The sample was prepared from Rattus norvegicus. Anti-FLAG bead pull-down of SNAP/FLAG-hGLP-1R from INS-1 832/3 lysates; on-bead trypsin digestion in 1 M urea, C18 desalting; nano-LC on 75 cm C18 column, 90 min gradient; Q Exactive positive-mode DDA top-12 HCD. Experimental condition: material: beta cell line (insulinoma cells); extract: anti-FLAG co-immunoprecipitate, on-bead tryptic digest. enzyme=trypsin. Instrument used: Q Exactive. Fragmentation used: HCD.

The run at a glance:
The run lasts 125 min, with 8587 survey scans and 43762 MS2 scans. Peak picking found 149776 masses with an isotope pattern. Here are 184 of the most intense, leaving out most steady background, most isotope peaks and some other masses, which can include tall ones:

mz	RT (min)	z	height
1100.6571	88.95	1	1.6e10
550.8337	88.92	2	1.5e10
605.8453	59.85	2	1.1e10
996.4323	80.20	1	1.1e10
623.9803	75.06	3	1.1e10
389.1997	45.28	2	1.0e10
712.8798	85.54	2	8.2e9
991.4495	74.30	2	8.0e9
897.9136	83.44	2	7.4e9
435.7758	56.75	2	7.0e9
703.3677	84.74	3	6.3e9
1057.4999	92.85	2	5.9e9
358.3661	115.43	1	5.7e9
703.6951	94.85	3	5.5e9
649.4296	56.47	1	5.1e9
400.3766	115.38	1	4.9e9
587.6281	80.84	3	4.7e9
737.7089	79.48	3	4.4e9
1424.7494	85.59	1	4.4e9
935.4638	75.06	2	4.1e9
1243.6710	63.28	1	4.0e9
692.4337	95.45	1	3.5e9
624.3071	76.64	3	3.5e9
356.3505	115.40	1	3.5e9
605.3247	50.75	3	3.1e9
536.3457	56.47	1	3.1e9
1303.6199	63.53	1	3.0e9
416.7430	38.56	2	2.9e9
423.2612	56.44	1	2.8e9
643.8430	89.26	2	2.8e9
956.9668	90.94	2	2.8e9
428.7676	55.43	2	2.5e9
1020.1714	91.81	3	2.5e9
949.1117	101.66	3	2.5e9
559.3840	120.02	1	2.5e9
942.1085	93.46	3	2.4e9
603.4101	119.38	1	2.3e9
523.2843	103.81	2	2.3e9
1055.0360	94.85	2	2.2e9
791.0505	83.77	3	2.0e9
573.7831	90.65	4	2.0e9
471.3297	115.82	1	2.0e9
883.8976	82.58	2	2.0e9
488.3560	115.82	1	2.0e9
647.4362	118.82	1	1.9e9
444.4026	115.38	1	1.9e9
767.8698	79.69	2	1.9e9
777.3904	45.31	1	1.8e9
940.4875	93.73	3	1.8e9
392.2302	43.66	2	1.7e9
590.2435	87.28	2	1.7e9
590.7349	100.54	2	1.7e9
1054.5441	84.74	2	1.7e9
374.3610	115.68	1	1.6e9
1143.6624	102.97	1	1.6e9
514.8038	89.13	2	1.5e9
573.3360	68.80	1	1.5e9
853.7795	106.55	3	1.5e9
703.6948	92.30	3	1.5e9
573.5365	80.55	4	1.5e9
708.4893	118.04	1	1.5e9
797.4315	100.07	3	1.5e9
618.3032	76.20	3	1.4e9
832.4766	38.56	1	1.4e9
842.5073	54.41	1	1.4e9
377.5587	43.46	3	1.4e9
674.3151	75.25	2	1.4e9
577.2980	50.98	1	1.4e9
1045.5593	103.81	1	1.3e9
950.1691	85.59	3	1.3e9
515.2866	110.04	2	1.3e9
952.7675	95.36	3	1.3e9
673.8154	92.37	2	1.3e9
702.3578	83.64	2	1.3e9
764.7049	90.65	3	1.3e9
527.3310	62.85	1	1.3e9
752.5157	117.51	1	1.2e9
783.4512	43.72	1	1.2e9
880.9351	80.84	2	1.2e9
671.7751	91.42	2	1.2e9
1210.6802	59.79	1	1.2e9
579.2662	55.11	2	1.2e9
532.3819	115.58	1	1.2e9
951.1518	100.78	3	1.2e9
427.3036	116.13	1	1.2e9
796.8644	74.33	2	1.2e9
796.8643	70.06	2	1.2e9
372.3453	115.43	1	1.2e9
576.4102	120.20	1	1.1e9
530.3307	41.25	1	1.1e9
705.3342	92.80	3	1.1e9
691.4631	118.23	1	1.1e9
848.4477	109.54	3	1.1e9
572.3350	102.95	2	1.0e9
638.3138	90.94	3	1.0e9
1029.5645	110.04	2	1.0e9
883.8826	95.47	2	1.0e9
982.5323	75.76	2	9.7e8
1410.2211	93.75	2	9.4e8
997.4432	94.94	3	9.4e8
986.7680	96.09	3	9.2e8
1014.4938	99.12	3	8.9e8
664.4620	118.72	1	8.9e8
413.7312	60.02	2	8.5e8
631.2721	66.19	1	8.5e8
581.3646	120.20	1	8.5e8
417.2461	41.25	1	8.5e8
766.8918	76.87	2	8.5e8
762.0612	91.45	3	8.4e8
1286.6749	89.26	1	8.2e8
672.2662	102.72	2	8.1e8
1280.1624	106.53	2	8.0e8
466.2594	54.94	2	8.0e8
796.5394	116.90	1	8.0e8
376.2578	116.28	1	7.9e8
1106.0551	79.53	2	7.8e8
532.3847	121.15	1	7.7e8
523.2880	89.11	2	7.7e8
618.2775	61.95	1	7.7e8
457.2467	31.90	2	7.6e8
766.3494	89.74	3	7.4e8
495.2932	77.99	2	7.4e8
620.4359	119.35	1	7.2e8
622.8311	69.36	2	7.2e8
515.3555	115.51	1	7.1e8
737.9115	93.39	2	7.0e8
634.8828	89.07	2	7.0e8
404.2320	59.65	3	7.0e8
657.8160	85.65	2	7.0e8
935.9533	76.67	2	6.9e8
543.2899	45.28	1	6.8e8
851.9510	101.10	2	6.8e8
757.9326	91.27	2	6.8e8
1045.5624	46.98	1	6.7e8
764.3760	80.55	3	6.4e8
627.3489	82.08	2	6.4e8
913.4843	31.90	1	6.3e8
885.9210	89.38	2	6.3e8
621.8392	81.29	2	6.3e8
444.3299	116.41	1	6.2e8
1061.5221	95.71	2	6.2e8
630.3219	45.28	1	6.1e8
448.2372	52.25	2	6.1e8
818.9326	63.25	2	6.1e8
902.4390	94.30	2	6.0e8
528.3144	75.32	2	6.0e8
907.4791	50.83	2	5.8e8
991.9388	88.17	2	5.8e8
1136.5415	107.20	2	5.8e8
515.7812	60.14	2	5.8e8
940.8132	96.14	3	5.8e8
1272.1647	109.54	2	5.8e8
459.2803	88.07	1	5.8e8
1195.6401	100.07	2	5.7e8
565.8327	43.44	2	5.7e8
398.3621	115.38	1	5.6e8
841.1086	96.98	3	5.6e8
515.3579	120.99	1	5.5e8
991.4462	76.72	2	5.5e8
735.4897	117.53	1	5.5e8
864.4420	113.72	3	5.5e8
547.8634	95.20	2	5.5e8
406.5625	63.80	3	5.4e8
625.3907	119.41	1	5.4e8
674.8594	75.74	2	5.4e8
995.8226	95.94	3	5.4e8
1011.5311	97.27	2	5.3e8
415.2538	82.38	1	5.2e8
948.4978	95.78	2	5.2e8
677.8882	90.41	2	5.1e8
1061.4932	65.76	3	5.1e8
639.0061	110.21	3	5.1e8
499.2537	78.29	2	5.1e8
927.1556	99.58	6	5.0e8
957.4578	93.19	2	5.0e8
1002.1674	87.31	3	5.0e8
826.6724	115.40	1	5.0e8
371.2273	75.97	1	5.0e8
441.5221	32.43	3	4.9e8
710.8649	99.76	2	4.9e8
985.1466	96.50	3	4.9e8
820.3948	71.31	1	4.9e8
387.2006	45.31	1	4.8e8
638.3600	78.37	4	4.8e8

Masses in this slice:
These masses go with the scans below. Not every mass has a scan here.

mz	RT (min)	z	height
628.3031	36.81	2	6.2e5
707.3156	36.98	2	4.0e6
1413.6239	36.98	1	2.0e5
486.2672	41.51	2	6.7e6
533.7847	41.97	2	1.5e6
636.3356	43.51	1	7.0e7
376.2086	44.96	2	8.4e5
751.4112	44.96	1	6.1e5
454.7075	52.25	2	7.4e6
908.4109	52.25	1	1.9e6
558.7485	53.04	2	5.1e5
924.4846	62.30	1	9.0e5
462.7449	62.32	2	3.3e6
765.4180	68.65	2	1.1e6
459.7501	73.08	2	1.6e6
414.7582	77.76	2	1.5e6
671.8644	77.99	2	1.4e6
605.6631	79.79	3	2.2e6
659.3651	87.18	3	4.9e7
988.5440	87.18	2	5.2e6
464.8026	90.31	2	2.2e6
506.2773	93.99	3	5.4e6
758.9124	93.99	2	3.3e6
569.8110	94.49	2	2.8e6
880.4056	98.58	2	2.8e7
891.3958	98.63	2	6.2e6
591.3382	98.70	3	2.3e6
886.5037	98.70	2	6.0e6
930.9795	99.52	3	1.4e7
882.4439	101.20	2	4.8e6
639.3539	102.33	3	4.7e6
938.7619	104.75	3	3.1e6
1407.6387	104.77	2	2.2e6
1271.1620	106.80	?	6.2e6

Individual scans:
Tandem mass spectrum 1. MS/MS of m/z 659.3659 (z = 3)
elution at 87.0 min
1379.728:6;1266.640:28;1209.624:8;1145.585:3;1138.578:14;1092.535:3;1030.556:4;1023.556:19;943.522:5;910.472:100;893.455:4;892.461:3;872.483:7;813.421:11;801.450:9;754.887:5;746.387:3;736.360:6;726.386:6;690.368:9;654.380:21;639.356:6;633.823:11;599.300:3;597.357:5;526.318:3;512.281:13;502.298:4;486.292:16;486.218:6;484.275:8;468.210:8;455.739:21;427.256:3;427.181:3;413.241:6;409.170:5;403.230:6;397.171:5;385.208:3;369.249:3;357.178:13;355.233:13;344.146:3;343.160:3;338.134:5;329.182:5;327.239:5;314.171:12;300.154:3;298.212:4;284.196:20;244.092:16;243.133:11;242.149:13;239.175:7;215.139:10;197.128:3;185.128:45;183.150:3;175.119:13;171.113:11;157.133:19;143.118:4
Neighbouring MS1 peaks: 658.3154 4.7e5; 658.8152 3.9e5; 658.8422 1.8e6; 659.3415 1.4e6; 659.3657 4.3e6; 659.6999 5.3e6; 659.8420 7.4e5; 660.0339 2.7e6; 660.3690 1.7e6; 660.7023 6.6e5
What each peak is: 910.472 -> y8, 185.128 -> b2, 1266.640 -> y12, 455.739 -> y8^2+, 284.196 -> b3, 157.133 -> a2, 1023.556 -> y9, 244.092 -> int(GAD), 1138.578 -> y10, 355.233 -> b4, 175.119 -> y1, 357.178 -> int(IGAD), 512.281 -> y9^2+, 242.149 -> int(AVA), 314.171 -> int(ALE), 813.421 -> y7, 243.133 -> int(LE), 633.823 -> y12^2+, 171.113 -> int(AV), 215.139 -> int(LE-CO), 690.368 -> y13^2+, 1209.624 -> y11, 413.241 -> int(VALE), 403.230 -> y3, 726.386 -> y6, 1379.728 -> y13, 639.356 -> y5, 754.887 -> y14^2+, 597.357 -> b6, 327.239 -> a4, 143.118 -> int(AV-CO), 502.298 -> y4, 893.455 -> y8-NH3, 892.461 -> y8-H2O, 300.154 -> int(EIG), 427.256 -> int(ALEI), 385.208 -> int(LPSS)
Suggested sequence: IAVALEIGADLPSSHVIDR
Match confidence: 0.99

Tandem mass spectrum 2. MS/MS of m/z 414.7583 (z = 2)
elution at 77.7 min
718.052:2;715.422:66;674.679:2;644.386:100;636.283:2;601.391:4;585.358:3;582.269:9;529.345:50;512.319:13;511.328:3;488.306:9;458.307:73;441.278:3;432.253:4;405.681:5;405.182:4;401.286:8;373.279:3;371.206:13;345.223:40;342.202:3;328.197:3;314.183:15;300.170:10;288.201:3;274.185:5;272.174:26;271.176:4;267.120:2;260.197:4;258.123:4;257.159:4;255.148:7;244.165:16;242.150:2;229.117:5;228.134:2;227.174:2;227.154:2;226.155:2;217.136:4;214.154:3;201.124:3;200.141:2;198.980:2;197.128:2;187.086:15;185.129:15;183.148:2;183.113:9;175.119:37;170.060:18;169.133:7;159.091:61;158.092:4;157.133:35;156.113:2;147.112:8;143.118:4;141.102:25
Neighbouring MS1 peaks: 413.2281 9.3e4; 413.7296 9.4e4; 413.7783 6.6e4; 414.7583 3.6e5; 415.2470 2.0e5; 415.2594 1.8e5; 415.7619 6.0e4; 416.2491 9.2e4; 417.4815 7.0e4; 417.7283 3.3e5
What each peak is: 644.386 -> y5, 458.307 -> y4, 715.422 -> y6, 159.091 -> W immonium, 345.223 -> y3, 175.119 -> y1, 157.133 -> a2, 272.174 -> int(WL-CO), 185.129 -> b2, 314.183 -> y5-NH3^2+, 371.206 -> b3, 300.170 -> int(WL), 274.185 -> y2, 258.123 -> int(AW), 257.159 -> y2-NH3, 158.092 -> y1-NH3, 328.197 -> y3-NH3, 441.278 -> y4-NH3
Suggested sequence: LAWLAVR
Match confidence: 0.99

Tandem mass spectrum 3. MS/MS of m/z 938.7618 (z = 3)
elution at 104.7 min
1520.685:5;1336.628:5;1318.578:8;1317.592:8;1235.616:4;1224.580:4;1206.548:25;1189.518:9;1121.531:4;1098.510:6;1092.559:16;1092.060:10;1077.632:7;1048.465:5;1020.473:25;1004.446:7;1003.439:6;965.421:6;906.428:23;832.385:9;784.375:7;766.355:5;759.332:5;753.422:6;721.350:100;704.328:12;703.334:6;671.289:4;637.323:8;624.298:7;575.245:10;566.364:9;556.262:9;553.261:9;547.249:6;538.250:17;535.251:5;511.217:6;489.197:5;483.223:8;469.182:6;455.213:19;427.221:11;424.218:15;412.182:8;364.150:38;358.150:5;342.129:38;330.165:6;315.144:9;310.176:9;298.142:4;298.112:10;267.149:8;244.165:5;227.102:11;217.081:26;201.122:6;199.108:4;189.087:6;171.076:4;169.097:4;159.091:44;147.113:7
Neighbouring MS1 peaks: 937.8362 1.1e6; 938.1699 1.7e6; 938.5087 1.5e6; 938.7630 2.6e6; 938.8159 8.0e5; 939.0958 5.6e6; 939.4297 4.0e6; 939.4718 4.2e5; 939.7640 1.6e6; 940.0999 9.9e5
What each peak is: 721.350 -> y6, 159.091 -> W immonium, 342.129 -> int(PED), 364.150 -> b3, 217.081 -> b2, 1206.548 -> y10, 1020.473 -> y9, 906.428 -> y8, 455.213 -> int(PEDI), 424.218 -> y3, 704.328 -> y6-NH3, 227.102 -> int(PE), 575.245 -> int(PAENY), 315.144 -> int(WQ), 832.385 -> y7-NH3, 553.261 -> y4, 310.176 -> y2, 1189.518 -> y10-NH3, 556.262 -> int(PEDIT), 1317.592 -> y11-NH3, 412.182 -> int(PAEN), 483.223 -> a4, 624.298 -> y5, 1004.446 -> y9-NH3 isotope, 147.113 -> y1, 330.165 -> int(DIT), 1003.439 -> y9-NH3, 201.122 -> int(TV), 511.217 -> b4, 965.421 -> b8, 703.334 -> y6-H2O, 189.087 -> a2, 1048.465 -> b9-H2O, 358.150 -> int(WNG), 1520.685 -> y12, 535.251 -> y4-H2O, 489.197 -> int(FPED), 169.097 -> int(PA), 199.108 -> int(PE-CO)
Suggested sequence: TDFFPEDITVEWQWNGQPAENYK
Match confidence: 0.99

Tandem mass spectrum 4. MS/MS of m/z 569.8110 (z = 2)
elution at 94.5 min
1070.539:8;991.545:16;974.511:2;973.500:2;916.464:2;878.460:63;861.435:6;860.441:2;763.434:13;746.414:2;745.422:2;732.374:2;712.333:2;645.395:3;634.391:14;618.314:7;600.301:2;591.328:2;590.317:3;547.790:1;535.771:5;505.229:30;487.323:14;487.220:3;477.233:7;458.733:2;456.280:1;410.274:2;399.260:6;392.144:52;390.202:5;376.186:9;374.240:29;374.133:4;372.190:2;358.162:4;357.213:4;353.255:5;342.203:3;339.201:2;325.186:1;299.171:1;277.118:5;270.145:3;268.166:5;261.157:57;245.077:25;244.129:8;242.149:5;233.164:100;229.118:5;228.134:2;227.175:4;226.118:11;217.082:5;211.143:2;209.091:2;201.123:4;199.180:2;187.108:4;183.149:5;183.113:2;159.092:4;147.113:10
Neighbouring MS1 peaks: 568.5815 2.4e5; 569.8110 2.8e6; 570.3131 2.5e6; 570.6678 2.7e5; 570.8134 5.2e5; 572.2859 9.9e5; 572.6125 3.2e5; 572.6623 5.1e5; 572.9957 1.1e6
What each peak is: 233.164 -> a2, 878.460 -> b7, 261.157 -> b2, 392.144 -> int(DEF), 505.229 -> b4, 374.240 -> y3, 245.077 -> int(DE), 991.545 -> y8, 634.391 -> y5, 487.323 -> y4, 763.434 -> y6, 147.113 -> y1, 376.186 -> b3, 244.129 -> y2-NH3, 477.233 -> a4, 861.435 -> y7-NH3, 277.118 -> int(EF), 217.082 -> int(DE-CO), 229.118 -> int(LD), 390.202 -> int(EFL), 358.162 -> int(LDE), 201.123 -> int(LD-CO), 357.213 -> y3-NH3, 227.175 -> int(LL), 374.133 -> int(DEF-H2O), 487.220 -> b4-H2O, 228.134 -> int(LN), 372.190 -> int(EFL-H2O), 745.422 -> y6-H2O, 746.414 -> y6-NH3, 199.180 -> int(LL-CO)
Suggested sequence: FLDEFLLNK
Match confidence: 0.99

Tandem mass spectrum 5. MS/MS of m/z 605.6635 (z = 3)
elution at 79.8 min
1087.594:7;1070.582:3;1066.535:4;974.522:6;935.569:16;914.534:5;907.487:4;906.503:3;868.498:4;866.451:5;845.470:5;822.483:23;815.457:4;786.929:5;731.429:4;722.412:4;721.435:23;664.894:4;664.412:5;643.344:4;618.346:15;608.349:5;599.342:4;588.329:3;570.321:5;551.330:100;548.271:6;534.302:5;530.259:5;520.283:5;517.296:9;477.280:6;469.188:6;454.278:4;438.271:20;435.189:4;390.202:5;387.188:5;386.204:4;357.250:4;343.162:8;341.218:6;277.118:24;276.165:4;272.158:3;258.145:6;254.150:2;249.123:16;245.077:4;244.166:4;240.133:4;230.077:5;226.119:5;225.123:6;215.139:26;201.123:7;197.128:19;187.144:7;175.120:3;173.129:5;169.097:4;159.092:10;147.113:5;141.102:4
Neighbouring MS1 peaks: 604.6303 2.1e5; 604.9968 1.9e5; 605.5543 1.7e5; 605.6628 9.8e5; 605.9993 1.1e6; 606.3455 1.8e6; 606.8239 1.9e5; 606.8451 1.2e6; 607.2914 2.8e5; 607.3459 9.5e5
What each peak is: 215.139 -> a2, 618.346 -> y5, 517.296 -> y4, 1087.594 -> y9, 469.188 -> b4-H2O, 974.522 -> y8, 258.145 -> y2-H2O, 225.123 -> b2-H2O, 147.113 -> y1, 786.929 -> y13^2+, 845.470 -> y7, 608.349 -> y10^2+, 387.188 -> y3-NH3, 1066.535 -> b9-H2O, 386.204 -> y3-H2O, 722.412 -> y12^2+, 731.429 -> y6, 664.894 -> y11^2+, 599.342 -> y10-H2O^2+, 1070.582 -> y9-NH3
Suggested sequence: EIEDLKLENLTLQEK
Match confidence: 0.99

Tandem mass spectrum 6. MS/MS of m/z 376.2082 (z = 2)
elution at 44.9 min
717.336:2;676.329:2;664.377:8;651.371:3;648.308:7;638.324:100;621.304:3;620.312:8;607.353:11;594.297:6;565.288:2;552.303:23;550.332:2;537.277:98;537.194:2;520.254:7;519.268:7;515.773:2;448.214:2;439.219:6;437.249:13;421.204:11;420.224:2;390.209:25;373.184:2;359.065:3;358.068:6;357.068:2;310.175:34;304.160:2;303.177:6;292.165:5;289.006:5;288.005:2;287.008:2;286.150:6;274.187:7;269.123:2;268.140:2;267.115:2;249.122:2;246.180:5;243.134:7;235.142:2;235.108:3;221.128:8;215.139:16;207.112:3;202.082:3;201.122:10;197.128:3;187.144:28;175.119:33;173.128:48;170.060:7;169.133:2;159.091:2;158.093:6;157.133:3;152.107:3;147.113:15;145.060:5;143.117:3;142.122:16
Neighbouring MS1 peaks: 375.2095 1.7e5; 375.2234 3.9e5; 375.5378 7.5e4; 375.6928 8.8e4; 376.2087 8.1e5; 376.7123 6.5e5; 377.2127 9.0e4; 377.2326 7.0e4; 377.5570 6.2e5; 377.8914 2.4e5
What each peak is: 175.119 -> y1, 437.249 -> y3, 607.353 -> y5, 664.377 -> y6, 274.187 -> y2, 158.093 -> y1-NH3, 145.060 -> b2, 202.082 -> b3, 550.332 -> y4, 420.224 -> y3-NH3
Suggested sequence: SGGLYVR
Match confidence: 0.90

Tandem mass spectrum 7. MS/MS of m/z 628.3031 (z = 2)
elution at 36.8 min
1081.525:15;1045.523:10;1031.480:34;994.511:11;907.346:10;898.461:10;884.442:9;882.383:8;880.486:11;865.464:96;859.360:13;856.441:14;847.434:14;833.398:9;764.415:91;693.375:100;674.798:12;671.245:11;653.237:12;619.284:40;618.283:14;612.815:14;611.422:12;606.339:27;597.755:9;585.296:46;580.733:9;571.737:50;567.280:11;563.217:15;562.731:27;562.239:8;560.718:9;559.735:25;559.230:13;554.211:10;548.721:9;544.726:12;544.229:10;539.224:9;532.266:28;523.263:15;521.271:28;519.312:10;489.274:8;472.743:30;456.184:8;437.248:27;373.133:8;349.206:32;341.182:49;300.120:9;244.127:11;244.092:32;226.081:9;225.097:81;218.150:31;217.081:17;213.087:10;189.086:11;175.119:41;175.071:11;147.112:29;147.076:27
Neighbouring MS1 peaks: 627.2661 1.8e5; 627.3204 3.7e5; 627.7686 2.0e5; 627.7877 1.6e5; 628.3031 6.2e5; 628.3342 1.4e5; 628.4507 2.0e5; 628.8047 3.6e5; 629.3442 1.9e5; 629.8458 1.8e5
What each peak is: 693.375 -> y7, 865.464 -> y9, 764.415 -> y8, 244.092 -> b3-H2O, 349.206 -> y3, 147.112 -> y1, 532.266 -> y11-H2O^2+, 147.076 -> a2, 606.339 -> y6, 1081.525 -> y11, 175.071 -> b2, 994.511 -> y10, 519.312 -> y5, 373.133 -> b4-H2O
Suggested sequence: SSSETASSGLTTK
Match confidence: 0.99

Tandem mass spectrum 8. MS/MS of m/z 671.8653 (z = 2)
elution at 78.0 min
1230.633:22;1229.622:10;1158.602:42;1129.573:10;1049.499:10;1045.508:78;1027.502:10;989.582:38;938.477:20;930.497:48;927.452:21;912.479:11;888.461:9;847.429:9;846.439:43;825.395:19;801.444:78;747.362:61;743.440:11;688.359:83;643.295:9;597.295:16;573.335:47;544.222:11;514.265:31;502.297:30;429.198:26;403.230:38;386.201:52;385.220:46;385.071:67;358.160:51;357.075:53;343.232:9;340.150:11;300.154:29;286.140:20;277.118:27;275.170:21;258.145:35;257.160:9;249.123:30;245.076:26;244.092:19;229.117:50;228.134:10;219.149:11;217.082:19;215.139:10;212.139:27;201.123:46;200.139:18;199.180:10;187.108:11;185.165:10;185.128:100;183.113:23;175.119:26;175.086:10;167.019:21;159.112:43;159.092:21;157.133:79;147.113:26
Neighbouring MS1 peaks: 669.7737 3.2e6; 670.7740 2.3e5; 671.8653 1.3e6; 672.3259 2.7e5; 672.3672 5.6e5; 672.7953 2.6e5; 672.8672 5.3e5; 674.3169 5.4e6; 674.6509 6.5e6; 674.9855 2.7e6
What each peak is: 185.128 -> b2, 688.359 -> y6, 157.133 -> a2, 801.444 -> y7, 1045.508 -> y9, 386.201 -> y3-NH3, 358.160 -> int(LDE), 229.117 -> int(LD), 930.497 -> y8, 573.335 -> y5, 201.123 -> int(LD-CO), 385.220 -> y3-H2O, 1158.602 -> y10, 403.230 -> y3, 258.145 -> y2-NH3, 502.297 -> y4, 300.154 -> int(ALD), 245.076 -> int(DE), 147.113 -> y1, 429.198 -> int(ALDE), 275.170 -> y2, 286.140 -> int(DAV), 217.082 -> int(DE-CO), 200.139 -> int(VQ-CO), 340.150 -> int(LDE-H2O), 912.479 -> y8-H2O, 1229.622 -> y11, 1027.502 -> y9-H2O, 228.134 -> int(VQ), 257.160 -> y2-H2O
Suggested sequence: LALDELDAVQQK
Match confidence: 0.99

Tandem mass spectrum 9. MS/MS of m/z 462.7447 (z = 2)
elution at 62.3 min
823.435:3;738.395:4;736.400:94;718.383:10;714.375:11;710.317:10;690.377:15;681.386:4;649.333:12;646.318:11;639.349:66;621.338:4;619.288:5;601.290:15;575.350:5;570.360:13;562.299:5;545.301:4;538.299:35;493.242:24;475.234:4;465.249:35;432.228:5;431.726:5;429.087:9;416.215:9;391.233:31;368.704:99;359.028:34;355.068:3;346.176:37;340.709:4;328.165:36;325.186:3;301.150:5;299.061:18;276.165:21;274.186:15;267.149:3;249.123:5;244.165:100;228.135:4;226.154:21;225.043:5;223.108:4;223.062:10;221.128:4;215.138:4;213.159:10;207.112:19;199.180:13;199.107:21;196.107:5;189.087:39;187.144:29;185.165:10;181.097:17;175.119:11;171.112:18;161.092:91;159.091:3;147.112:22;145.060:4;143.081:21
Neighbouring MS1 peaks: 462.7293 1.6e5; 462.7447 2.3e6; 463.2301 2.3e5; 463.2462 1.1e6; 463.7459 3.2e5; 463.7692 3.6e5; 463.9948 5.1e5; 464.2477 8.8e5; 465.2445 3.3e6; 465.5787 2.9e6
What each peak is: 244.165 -> y2, 368.704 -> y6^2+, 736.400 -> y6, 161.092 -> a2, 639.349 -> y5, 189.087 -> b2, 346.176 -> int(PTF), 328.165 -> int(PTF-H2O), 538.299 -> y4, 391.233 -> y3, 493.242 -> int(PTFF), 147.112 -> y1, 199.107 -> int(PT), 226.154 -> y2-H2O, 171.112 -> int(PT-CO), 181.097 -> int(PT-H2O), 249.123 -> int(TF), 221.128 -> int(TF-CO), 621.338 -> y5-H2O, 823.435 -> y7
Suggested sequence: TSPTFFPK
Match confidence: 0.99

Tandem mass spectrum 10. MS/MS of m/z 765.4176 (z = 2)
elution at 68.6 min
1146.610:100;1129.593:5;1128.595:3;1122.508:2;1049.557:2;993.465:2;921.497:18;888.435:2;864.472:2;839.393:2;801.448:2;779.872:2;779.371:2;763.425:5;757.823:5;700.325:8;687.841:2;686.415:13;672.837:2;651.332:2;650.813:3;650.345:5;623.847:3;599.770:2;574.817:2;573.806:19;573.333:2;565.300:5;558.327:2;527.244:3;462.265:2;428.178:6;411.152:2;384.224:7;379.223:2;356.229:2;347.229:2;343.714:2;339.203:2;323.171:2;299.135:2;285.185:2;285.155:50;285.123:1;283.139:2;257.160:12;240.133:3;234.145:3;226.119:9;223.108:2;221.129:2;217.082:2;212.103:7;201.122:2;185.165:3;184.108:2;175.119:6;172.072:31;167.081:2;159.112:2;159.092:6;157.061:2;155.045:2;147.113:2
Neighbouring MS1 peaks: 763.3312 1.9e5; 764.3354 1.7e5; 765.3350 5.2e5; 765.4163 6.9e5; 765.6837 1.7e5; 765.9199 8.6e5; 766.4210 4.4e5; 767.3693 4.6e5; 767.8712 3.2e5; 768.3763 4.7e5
What each peak is: 1146.610 -> y11, 285.155 -> b3, 172.072 -> b2, 573.806 -> y11^2+, 921.497 -> y9, 257.160 -> a3, 226.119 -> int(PQ), 384.224 -> b4, 175.119 -> y1, 650.345 -> y6, 763.425 -> y7, 565.300 -> y11-NH3^2+, 1128.595 -> y11-H2O, 1049.557 -> y10, 356.229 -> a4, 155.045 -> b2-NH3, 864.472 -> y8, 201.122 -> int(SL), 462.265 -> y4, 283.139 -> int(PQG)
Suggested sequence: GNLVPQGTLTSSSLR
Match confidence: 0.99

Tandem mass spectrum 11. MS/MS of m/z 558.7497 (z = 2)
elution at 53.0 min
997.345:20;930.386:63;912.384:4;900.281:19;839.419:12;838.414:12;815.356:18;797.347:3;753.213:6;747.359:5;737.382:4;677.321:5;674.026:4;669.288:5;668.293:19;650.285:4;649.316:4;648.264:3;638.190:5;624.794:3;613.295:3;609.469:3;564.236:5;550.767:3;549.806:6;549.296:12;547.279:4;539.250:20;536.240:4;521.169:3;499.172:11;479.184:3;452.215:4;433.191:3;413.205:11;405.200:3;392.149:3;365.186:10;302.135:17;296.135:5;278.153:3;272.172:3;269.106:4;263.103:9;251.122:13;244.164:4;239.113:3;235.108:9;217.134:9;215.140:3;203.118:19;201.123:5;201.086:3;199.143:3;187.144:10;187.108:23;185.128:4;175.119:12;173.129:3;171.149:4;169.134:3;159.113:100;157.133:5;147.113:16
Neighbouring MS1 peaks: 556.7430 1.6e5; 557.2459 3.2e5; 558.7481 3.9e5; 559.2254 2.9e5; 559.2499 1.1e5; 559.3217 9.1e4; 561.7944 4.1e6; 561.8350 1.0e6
What each peak is: 159.113 -> a2, 930.386 -> y8, 187.108 -> b2, 539.250 -> y5, 668.293 -> y6, 815.356 -> y7, 302.135 -> b3, 147.113 -> y1, 365.186 -> y3, 263.103 -> int(DF), 235.108 -> int(DF-CO), 452.215 -> y4, 912.384 -> y8-H2O, 650.285 -> y6-H2O, 278.153 -> y2, 797.347 -> y7-H2O
Suggested sequence: SVDFESSSMK
Match confidence: 0.99

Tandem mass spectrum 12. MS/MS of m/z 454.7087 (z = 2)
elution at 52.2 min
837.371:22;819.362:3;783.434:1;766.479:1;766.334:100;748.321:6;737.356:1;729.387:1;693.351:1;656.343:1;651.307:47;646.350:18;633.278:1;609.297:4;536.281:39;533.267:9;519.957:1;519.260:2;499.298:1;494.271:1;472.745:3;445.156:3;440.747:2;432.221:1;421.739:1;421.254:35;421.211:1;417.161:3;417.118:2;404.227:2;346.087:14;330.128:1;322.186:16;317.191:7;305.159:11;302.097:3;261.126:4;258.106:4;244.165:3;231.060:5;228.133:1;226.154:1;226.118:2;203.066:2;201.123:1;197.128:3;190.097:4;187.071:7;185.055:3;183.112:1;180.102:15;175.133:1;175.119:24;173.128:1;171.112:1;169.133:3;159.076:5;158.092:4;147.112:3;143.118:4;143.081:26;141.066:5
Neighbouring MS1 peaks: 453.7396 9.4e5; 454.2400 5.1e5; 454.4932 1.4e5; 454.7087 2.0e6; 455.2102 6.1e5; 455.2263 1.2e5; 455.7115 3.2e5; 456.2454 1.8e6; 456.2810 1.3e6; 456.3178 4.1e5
What each peak is: 766.334 -> y6, 651.307 -> y5, 536.281 -> y4, 421.254 -> y3, 143.081 -> b2, 175.119 -> y1, 837.371 -> y7, 322.186 -> y2, 346.087 -> int(DDD), 305.159 -> y2-NH3, 187.071 -> int(AD), 748.321 -> y6-H2O, 231.060 -> int(DD), 159.076 -> int(AD-CO), 158.092 -> y1-NH3, 258.106 -> b3, 445.156 -> int(DDDV), 819.362 -> y7-H2O, 302.097 -> int(ADD), 203.066 -> int(DD-CO), 519.260 -> y4-NH3, 404.227 -> y3-NH3, 330.128 -> int(DDV)
Suggested sequence: AADDDVFR
Match confidence: 0.99

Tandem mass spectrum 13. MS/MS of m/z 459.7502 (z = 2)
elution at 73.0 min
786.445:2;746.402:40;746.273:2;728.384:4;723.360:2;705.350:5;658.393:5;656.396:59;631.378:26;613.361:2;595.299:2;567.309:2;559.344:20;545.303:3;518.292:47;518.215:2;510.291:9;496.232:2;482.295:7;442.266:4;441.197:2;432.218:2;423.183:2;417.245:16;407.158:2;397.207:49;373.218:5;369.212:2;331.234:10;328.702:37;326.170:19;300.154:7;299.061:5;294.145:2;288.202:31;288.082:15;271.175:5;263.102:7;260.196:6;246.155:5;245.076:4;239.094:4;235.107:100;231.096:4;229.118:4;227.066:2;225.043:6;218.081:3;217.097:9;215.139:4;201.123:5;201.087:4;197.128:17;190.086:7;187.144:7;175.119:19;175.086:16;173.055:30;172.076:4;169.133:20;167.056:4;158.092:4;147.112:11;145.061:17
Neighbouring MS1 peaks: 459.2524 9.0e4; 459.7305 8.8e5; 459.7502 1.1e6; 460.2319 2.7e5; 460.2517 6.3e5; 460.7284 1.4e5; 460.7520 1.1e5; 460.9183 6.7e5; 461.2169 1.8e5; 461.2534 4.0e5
What each peak is: 235.107 -> a2, 656.396 -> y6, 397.207 -> int(PVEA), 328.702 -> y6^2+, 559.344 -> y5, 326.170 -> int(PVE), 147.112 -> y1, 331.234 -> y3, 510.291 -> int(PVEAI), 300.154 -> int(VEA), 263.102 -> b2, 260.196 -> y2, 442.266 -> y4-H2O, 786.445 -> y7-NH3
Suggested sequence: DFPVEAIK
Match confidence: 0.90

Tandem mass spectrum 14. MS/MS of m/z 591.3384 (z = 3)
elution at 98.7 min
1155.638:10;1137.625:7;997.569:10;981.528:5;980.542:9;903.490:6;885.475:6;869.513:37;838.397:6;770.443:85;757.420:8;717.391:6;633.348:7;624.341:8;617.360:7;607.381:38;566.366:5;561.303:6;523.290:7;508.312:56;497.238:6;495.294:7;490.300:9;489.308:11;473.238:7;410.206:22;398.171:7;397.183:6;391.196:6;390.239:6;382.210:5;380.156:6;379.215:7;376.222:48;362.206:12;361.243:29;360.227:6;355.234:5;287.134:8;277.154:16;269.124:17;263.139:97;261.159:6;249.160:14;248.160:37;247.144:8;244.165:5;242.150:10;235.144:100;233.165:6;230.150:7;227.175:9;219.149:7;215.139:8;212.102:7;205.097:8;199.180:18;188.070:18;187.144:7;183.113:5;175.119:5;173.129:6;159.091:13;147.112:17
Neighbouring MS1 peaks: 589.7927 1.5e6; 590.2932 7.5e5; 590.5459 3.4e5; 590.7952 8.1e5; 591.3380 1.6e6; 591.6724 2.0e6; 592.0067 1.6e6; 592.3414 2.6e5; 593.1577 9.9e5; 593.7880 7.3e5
What each peak is: 235.144 -> a2, 263.139 -> b2, 770.443 -> y6, 508.312 -> y4, 376.222 -> b3, 607.381 -> y5, 248.160 -> y2, 869.513 -> y7, 361.243 -> y3, 410.206 -> int(YVF), 199.180 -> int(LI-CO), 147.112 -> y1, 269.124 -> int(QGT-H2O), 277.154 -> int(YL), 249.160 -> int(YL-CO), 362.206 -> int(VYV), 489.308 -> b4, 1155.638 -> y10, 997.569 -> y8, 242.150 -> int(IQ), 490.300 -> y4-H2O, 980.542 -> y8-NH3, 227.175 -> int(LI), 757.420 -> b7-H2O, 247.144 -> int(VF), 215.139 -> int(LT), 287.134 -> int(QGT), 617.360 -> b5, 187.144 -> int(LT-CO), 523.290 -> int(YVFL), 230.150 -> y2-H2O, 1137.625 -> y10-H2O, 633.348 -> y11-H2O^2+, 219.149 -> int(VF-CO), 885.475 -> b8-H2O, 233.165 -> int(FL-CO), 903.490 -> b8, 261.159 -> int(FL), 360.227 -> int(VFL), 390.239 -> int(YLI), 391.196 -> int(QVY), 355.234 -> int(LIQ)
Suggested sequence: VYLIQGTQVYVFLTK
Match confidence: 0.99

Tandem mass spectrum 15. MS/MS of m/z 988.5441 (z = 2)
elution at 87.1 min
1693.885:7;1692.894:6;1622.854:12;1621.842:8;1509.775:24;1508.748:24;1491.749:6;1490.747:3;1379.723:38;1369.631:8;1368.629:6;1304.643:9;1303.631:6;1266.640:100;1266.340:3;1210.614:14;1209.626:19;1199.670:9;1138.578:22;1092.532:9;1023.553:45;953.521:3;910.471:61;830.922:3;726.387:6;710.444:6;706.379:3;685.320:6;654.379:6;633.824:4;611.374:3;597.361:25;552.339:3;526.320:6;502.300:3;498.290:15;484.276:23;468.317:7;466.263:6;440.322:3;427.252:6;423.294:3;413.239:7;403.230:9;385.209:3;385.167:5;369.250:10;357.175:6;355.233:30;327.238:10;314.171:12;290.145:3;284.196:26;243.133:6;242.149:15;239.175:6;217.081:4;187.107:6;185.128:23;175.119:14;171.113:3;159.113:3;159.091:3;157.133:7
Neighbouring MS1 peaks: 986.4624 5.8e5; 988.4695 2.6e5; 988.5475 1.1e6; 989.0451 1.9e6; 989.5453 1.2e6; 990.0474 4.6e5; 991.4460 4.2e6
Same neutral mass as scan 1, in a different charge state and at about the same time. Shared peaks include that scan's y6, y8, y9, y10, y11, y12, y12^2+ and y13.
What each peak is: 1266.640 -> y12, 910.471 -> y8, 1023.553 -> y9, 1379.723 -> y13, 355.233 -> b4, 284.196 -> b3, 597.361 -> b6, 185.128 -> b2, 1138.578 -> y10, 1209.626 -> y11, 242.149 -> int(AVA), 175.119 -> y1, 1622.854 -> y15 isotope, 314.171 -> int(ALE), 327.238 -> a4, 403.230 -> y3, 1621.842 -> y15, 1693.885 -> y16 isotope, 413.239 -> int(VALE), 468.317 -> b5, 157.133 -> a2, 243.133 -> int(LE), 1692.894 -> y16, 427.252 -> int(ALEI), 357.175 -> int(IGAD), 710.444 -> b7, 1491.749 -> y14-NH3, 726.387 -> y6, 633.824 -> y12^2+, 502.300 -> y4, 440.322 -> a5, 953.521 -> b10, 171.113 -> int(AV), 1490.747 -> y14-H2O, 385.209 -> int(LPSS), 290.145 -> y2
Suggested sequence: IAVALEIGADLPSSHVIDR
Match confidence: 0.99

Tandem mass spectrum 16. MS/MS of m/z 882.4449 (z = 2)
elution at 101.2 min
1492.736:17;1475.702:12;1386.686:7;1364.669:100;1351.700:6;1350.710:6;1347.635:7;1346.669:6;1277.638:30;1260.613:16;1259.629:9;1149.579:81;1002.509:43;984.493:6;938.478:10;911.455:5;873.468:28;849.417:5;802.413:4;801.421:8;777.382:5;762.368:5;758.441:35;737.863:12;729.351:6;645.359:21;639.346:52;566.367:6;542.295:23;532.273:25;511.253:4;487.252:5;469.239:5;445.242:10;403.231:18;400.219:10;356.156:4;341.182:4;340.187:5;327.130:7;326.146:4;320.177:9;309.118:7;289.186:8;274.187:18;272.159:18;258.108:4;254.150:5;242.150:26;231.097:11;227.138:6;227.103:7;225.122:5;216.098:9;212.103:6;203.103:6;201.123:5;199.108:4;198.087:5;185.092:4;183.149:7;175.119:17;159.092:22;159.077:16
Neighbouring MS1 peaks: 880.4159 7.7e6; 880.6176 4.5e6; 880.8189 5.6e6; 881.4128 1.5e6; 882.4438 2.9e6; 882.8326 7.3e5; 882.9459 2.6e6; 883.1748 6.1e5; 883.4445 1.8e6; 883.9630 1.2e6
What each peak is: 1364.669 -> y11, 1149.579 -> y9, 1002.509 -> y8, 758.441 -> y6, 1277.638 -> y10, 873.468 -> y7, 242.150 -> int(LQ), 532.273 -> y4, 645.359 -> y5, 272.159 -> b3, 274.187 -> y2, 403.231 -> y3, 1492.736 -> y12, 175.119 -> y1, 1260.613 -> y10-NH3, 159.077 -> b2, 1475.702 -> y12-NH3, 737.863 -> y12-H2O^2+, 400.219 -> b4, 216.098 -> int(QS), 1259.629 -> y10-H2O, 1347.635 -> y11-NH3, 1346.669 -> y11-H2O, 984.493 -> y8-H2O, 198.087 -> int(QS-H2O), 487.252 -> b5, 469.239 -> b5-H2O, 254.150 -> b3-H2O
Suggested sequence: SALQSQFEDLLEEVR
Match confidence: 0.99

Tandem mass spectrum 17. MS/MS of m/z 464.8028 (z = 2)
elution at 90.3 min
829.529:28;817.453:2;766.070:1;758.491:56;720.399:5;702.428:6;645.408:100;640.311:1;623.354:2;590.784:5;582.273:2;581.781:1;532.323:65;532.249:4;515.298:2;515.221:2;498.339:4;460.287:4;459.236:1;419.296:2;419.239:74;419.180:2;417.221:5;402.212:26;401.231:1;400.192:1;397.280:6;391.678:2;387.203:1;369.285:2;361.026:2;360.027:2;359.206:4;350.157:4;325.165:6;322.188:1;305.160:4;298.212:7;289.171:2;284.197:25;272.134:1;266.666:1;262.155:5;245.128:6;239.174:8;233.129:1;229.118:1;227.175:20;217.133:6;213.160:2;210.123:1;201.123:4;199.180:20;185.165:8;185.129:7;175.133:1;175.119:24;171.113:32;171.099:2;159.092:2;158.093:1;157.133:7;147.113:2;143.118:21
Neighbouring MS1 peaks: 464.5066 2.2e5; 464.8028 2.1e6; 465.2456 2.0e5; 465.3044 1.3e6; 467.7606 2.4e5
What each peak is: 645.408 -> y5, 419.239 -> y3, 532.323 -> y4, 758.491 -> y6, 171.113 -> b2, 829.529 -> y7, 402.212 -> y3-NH3, 284.197 -> b3, 175.119 -> y1, 143.118 -> a2, 199.180 -> int(IL-CO), 227.175 -> int(IL), 185.129 -> int(AI), 157.133 -> int(AI-CO), 298.212 -> int(AIL), 397.280 -> b4, 217.133 -> int(PF-CO), 245.128 -> int(PF), 305.160 -> y2-NH3, 515.298 -> y4-NH3, 369.285 -> a4, 401.231 -> y3-H2O, 158.093 -> y1-NH3, 322.188 -> y2, 266.666 -> y4^2+
Suggested sequence: VAILIPFR
Match confidence: 0.95

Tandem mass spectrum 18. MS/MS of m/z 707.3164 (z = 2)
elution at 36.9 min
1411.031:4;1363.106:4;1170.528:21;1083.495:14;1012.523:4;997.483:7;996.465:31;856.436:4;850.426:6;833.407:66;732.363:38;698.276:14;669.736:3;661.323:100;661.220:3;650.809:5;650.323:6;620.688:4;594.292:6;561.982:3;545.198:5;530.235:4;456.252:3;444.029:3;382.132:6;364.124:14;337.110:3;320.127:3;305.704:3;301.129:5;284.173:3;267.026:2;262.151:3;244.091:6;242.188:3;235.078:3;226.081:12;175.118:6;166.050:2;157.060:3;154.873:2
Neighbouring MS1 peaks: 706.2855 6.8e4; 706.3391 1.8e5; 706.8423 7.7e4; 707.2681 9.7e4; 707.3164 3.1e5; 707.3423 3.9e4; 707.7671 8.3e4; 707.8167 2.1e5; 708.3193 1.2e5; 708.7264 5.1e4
What each peak is: 661.323 -> y6, 833.407 -> y8, 732.363 -> y7, 996.465 -> y9, 1170.528 -> y11, 1083.495 -> y10, 226.081 -> b2-H2O, 175.118 -> y1, 244.091 -> b2, 262.151 -> y2
Suggested sequence: ENSSYTAPNSTSR
Match confidence: 0.99

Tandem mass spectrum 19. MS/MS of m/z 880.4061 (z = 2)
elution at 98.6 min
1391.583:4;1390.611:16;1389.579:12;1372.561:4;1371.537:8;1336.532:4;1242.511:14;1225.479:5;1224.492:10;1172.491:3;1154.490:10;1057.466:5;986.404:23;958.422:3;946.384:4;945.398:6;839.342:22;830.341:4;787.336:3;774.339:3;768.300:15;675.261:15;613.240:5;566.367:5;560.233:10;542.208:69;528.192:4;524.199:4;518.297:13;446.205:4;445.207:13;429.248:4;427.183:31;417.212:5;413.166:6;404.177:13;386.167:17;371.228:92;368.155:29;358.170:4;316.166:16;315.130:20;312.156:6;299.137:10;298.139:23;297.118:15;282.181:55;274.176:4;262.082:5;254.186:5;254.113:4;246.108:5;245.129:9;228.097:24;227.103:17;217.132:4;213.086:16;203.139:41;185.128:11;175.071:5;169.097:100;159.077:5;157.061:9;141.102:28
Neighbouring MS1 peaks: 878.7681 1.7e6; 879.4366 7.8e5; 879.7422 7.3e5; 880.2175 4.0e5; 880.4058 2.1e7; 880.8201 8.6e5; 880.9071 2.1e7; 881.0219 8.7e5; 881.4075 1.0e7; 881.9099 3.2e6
What each peak is: 371.228 -> y4, 542.208 -> int(PDVDD), 282.181 -> int(PAL), 203.139 -> y2, 427.183 -> int(PDVD), 228.097 -> b3-H2O, 298.139 -> int(PEA), 315.130 -> b4-H2O, 386.167 -> b5-H2O, 316.166 -> int(AFP), 1242.511 -> b13, 404.177 -> b5, 445.207 -> int(PEAF), 518.297 -> y5, 1389.579 -> b14, 185.128 -> y2-H2O, 1224.492 -> b13-H2O, 157.061 -> b2-H2O, 413.166 -> int(DPEA), 312.156 -> int(PDV), 246.108 -> b3, 175.071 -> b2, 429.248 -> int(FPAL), 274.176 -> y3
Suggested sequence: SSASAPDVDDPEAFPALA
Match confidence: 0.99

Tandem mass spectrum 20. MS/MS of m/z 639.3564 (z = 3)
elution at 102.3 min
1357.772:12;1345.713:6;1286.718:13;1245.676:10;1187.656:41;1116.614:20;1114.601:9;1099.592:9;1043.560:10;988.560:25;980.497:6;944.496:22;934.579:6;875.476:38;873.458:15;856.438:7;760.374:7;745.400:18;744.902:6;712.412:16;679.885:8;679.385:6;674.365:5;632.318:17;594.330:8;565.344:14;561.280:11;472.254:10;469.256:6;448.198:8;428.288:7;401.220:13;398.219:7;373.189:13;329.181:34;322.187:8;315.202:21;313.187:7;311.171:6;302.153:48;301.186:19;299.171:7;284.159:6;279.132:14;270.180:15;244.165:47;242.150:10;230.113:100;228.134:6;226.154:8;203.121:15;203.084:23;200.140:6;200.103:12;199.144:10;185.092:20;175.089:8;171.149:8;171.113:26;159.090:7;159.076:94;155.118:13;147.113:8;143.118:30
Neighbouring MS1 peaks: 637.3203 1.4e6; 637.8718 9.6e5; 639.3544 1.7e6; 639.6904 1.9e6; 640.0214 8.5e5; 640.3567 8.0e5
What each peak is: 230.113 -> b3, 159.076 -> b2, 302.153 -> int(VMA), 244.165 -> y2, 1187.656 -> y10, 875.476 -> y7, 329.181 -> b4, 143.118 -> int(AV-CO), 171.113 -> int(AV), 988.560 -> y8, 203.084 -> int(MA), 315.202 -> y3, 1116.614 -> y9, 301.186 -> a4, 712.412 -> y6, 270.180 -> int(AVV), 565.344 -> y5, 373.189 -> int(MAVA), 401.220 -> int(AVVM), 1286.718 -> y11, 1357.772 -> y12, 200.103 -> int(AQ), 561.280 -> int(LYFH), 242.150 -> int(QL), 199.144 -> int(VV), 1099.592 -> y9-NH3, 679.885 -> y12^2+ isotope, 175.089 -> int(MA-CO), 171.149 -> int(VV-CO), 147.113 -> y1, 448.198 -> int(YFH), 226.154 -> y2-H2O, 322.187 -> int(HLA), 594.330 -> y10^2+, 299.171 -> int(VAQ), 398.219 -> int(FHL), 428.288 -> y4, 313.187 -> int(AQL), 679.385 -> y12^2+, 469.256 -> int(FHLA), 311.171 -> b4-H2O
Suggested sequence: SAAVVMAVAQLYFHLAPK
Match confidence: 0.99

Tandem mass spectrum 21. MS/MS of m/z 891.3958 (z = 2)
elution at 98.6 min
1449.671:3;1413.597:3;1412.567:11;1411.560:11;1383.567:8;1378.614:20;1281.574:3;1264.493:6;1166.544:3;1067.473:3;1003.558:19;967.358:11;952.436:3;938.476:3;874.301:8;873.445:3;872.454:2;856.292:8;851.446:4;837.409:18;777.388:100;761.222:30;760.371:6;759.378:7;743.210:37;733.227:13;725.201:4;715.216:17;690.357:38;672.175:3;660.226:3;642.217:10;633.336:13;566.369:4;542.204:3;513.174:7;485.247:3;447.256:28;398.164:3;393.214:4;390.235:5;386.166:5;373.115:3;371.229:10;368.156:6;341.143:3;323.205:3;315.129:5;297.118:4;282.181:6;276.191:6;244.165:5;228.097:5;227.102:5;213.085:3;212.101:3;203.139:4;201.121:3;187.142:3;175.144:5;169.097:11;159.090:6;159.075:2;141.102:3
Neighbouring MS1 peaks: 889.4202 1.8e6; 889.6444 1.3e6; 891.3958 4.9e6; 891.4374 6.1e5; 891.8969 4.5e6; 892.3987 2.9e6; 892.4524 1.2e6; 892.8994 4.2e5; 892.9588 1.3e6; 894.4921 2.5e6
What each peak is: 1378.614 -> y13, 1412.567 -> b14 isotope, 1411.560 -> b14, 967.358 -> b10, 371.229 -> y4, 1383.567 -> a14, 1264.493 -> b13, 228.097 -> b3-H2O, 315.129 -> b4-H2O, 386.166 -> b5-H2O, 203.139 -> y2, 1166.544 -> y11, 1281.574 -> y12, 1067.473 -> y10, 1449.671 -> y14
Suggested sequence: SSASAPDVDDPEAFPALA plus a sodium ion in place of a proton (+21.982 Da), site not determined
Match confidence: 0.40

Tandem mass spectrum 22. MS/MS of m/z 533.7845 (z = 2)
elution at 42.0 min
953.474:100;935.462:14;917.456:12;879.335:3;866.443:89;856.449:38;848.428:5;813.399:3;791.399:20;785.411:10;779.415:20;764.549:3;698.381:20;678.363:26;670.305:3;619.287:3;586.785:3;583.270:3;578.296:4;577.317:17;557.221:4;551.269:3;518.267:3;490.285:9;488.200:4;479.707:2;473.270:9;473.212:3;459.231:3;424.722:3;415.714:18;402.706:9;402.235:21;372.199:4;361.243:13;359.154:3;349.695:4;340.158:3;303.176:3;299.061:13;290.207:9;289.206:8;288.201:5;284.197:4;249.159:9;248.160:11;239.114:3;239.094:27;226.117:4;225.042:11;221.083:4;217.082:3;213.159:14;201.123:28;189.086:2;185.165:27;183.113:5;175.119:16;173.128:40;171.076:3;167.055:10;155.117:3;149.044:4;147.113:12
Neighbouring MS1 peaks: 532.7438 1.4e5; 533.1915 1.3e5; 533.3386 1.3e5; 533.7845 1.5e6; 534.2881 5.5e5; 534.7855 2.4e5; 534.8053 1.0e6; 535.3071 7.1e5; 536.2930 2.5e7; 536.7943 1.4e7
What each peak is: 953.474 -> y9, 866.443 -> y8, 173.128 -> a2, 201.123 -> b2, 678.363 -> y6, 779.415 -> y7, 577.317 -> y5, 935.462 -> y9-H2O, 361.243 -> y3, 147.113 -> y1, 248.160 -> y2, 490.285 -> y4, 848.428 -> y8-H2O, 183.113 -> b2-H2O, 171.076 -> int(ST-H2O), 424.722 -> y8-H2O^2+, 217.082 -> int(SE), 189.086 -> int(ST)
Suggested sequence: ISSTTSELTK
Match confidence: 0.99

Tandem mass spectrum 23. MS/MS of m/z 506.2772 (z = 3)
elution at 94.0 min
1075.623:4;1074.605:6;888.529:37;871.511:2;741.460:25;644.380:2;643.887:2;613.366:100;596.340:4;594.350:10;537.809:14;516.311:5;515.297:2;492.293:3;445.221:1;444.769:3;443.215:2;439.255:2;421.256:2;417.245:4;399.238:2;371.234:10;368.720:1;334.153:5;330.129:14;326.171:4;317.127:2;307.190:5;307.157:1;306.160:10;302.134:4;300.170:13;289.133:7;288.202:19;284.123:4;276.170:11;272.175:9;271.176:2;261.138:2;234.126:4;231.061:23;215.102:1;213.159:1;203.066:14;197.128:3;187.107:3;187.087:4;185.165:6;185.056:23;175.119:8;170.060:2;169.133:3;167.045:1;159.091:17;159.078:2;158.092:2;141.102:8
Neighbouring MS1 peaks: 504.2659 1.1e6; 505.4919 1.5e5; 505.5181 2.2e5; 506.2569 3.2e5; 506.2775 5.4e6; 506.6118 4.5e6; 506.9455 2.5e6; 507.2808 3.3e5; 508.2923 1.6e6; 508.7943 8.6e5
What each peak is: 613.366 -> y5, 888.529 -> y7, 741.460 -> y6, 231.061 -> b2, 288.202 -> y2, 159.091 -> W immonium, 203.066 -> a2, 537.809 -> y8^2+, 330.129 -> b3, 300.170 -> int(LW), 276.170 -> int(FK), 594.350 -> y9^2+, 306.160 -> int(WF-CO), 371.234 -> y6^2+, 272.175 -> int(LW-CO), 175.119 -> y1, 1074.605 -> y8, 185.165 -> int(VL-CO), 516.311 -> y4, 334.153 -> int(WF), 307.190 -> y5^2+, 417.245 -> y3, 326.171 -> int(PVE), 596.340 -> y5-NH3, 302.134 -> a3, 169.133 -> int(PV-CO), 187.107 -> int(DV-CO), 197.128 -> int(PV), 444.769 -> y7^2+, 399.238 -> y3-H2O, 643.887 -> y10^2+, 158.092 -> y1-NH3, 443.215 -> b4, 271.176 -> y2-NH3, 439.255 -> int(PVEL), 213.159 -> int(VL), 215.102 -> int(DV)
Suggested sequence: DDVLWFKPVELR
Match confidence: 0.99

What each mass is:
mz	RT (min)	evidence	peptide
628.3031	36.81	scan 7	SSSETASSGLTTK
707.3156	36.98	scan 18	ENSSYTAPNSTSR
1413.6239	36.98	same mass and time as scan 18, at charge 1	ENSSYTAPNSTSR
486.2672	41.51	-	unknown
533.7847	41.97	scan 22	ISSTTSELTK
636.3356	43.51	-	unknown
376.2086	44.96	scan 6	SGGLYVR
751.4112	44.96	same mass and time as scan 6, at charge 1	SGGLYVR
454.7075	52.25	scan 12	AADDDVFR
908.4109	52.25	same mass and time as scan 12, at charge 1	AADDDVFR
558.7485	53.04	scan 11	SVDFESSSMK
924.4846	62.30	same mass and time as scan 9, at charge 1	TSPTFFPK
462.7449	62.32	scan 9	TSPTFFPK
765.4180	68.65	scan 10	GNLVPQGTLTSSSLR
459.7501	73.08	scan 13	DFPVEAIK
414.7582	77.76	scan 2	LAWLAVR
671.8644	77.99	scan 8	LALDELDAVQQK
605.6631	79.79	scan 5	EIEDLKLENLTLQEK
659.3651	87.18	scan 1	IAVALEIGADLPSSHVIDR
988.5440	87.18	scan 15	IAVALEIGADLPSSHVIDR
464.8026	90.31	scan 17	VAILIPFR
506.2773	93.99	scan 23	DDVLWFKPVELR
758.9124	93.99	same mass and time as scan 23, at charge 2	DDVLWFKPVELR
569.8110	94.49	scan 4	FLDEFLLNK
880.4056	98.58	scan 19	SSASAPDVDDPEAFPALA
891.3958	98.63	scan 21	SSASAPDVDDPEAFPALA with a sodium ion in place of a proton (+21.982 Da); the site is not settled (only a guess)
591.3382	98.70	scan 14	VYLIQGTQVYVFLTK
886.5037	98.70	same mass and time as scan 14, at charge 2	VYLIQGTQVYVFLTK
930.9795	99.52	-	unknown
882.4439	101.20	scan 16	SALQSQFEDLLEEVR
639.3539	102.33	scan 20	SAAVVMAVAQLYFHLAPK
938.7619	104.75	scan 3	TDFFPEDITVEWQWNGQPAENYK
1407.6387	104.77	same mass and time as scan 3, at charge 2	TDFFPEDITVEWQWNGQPAENYK
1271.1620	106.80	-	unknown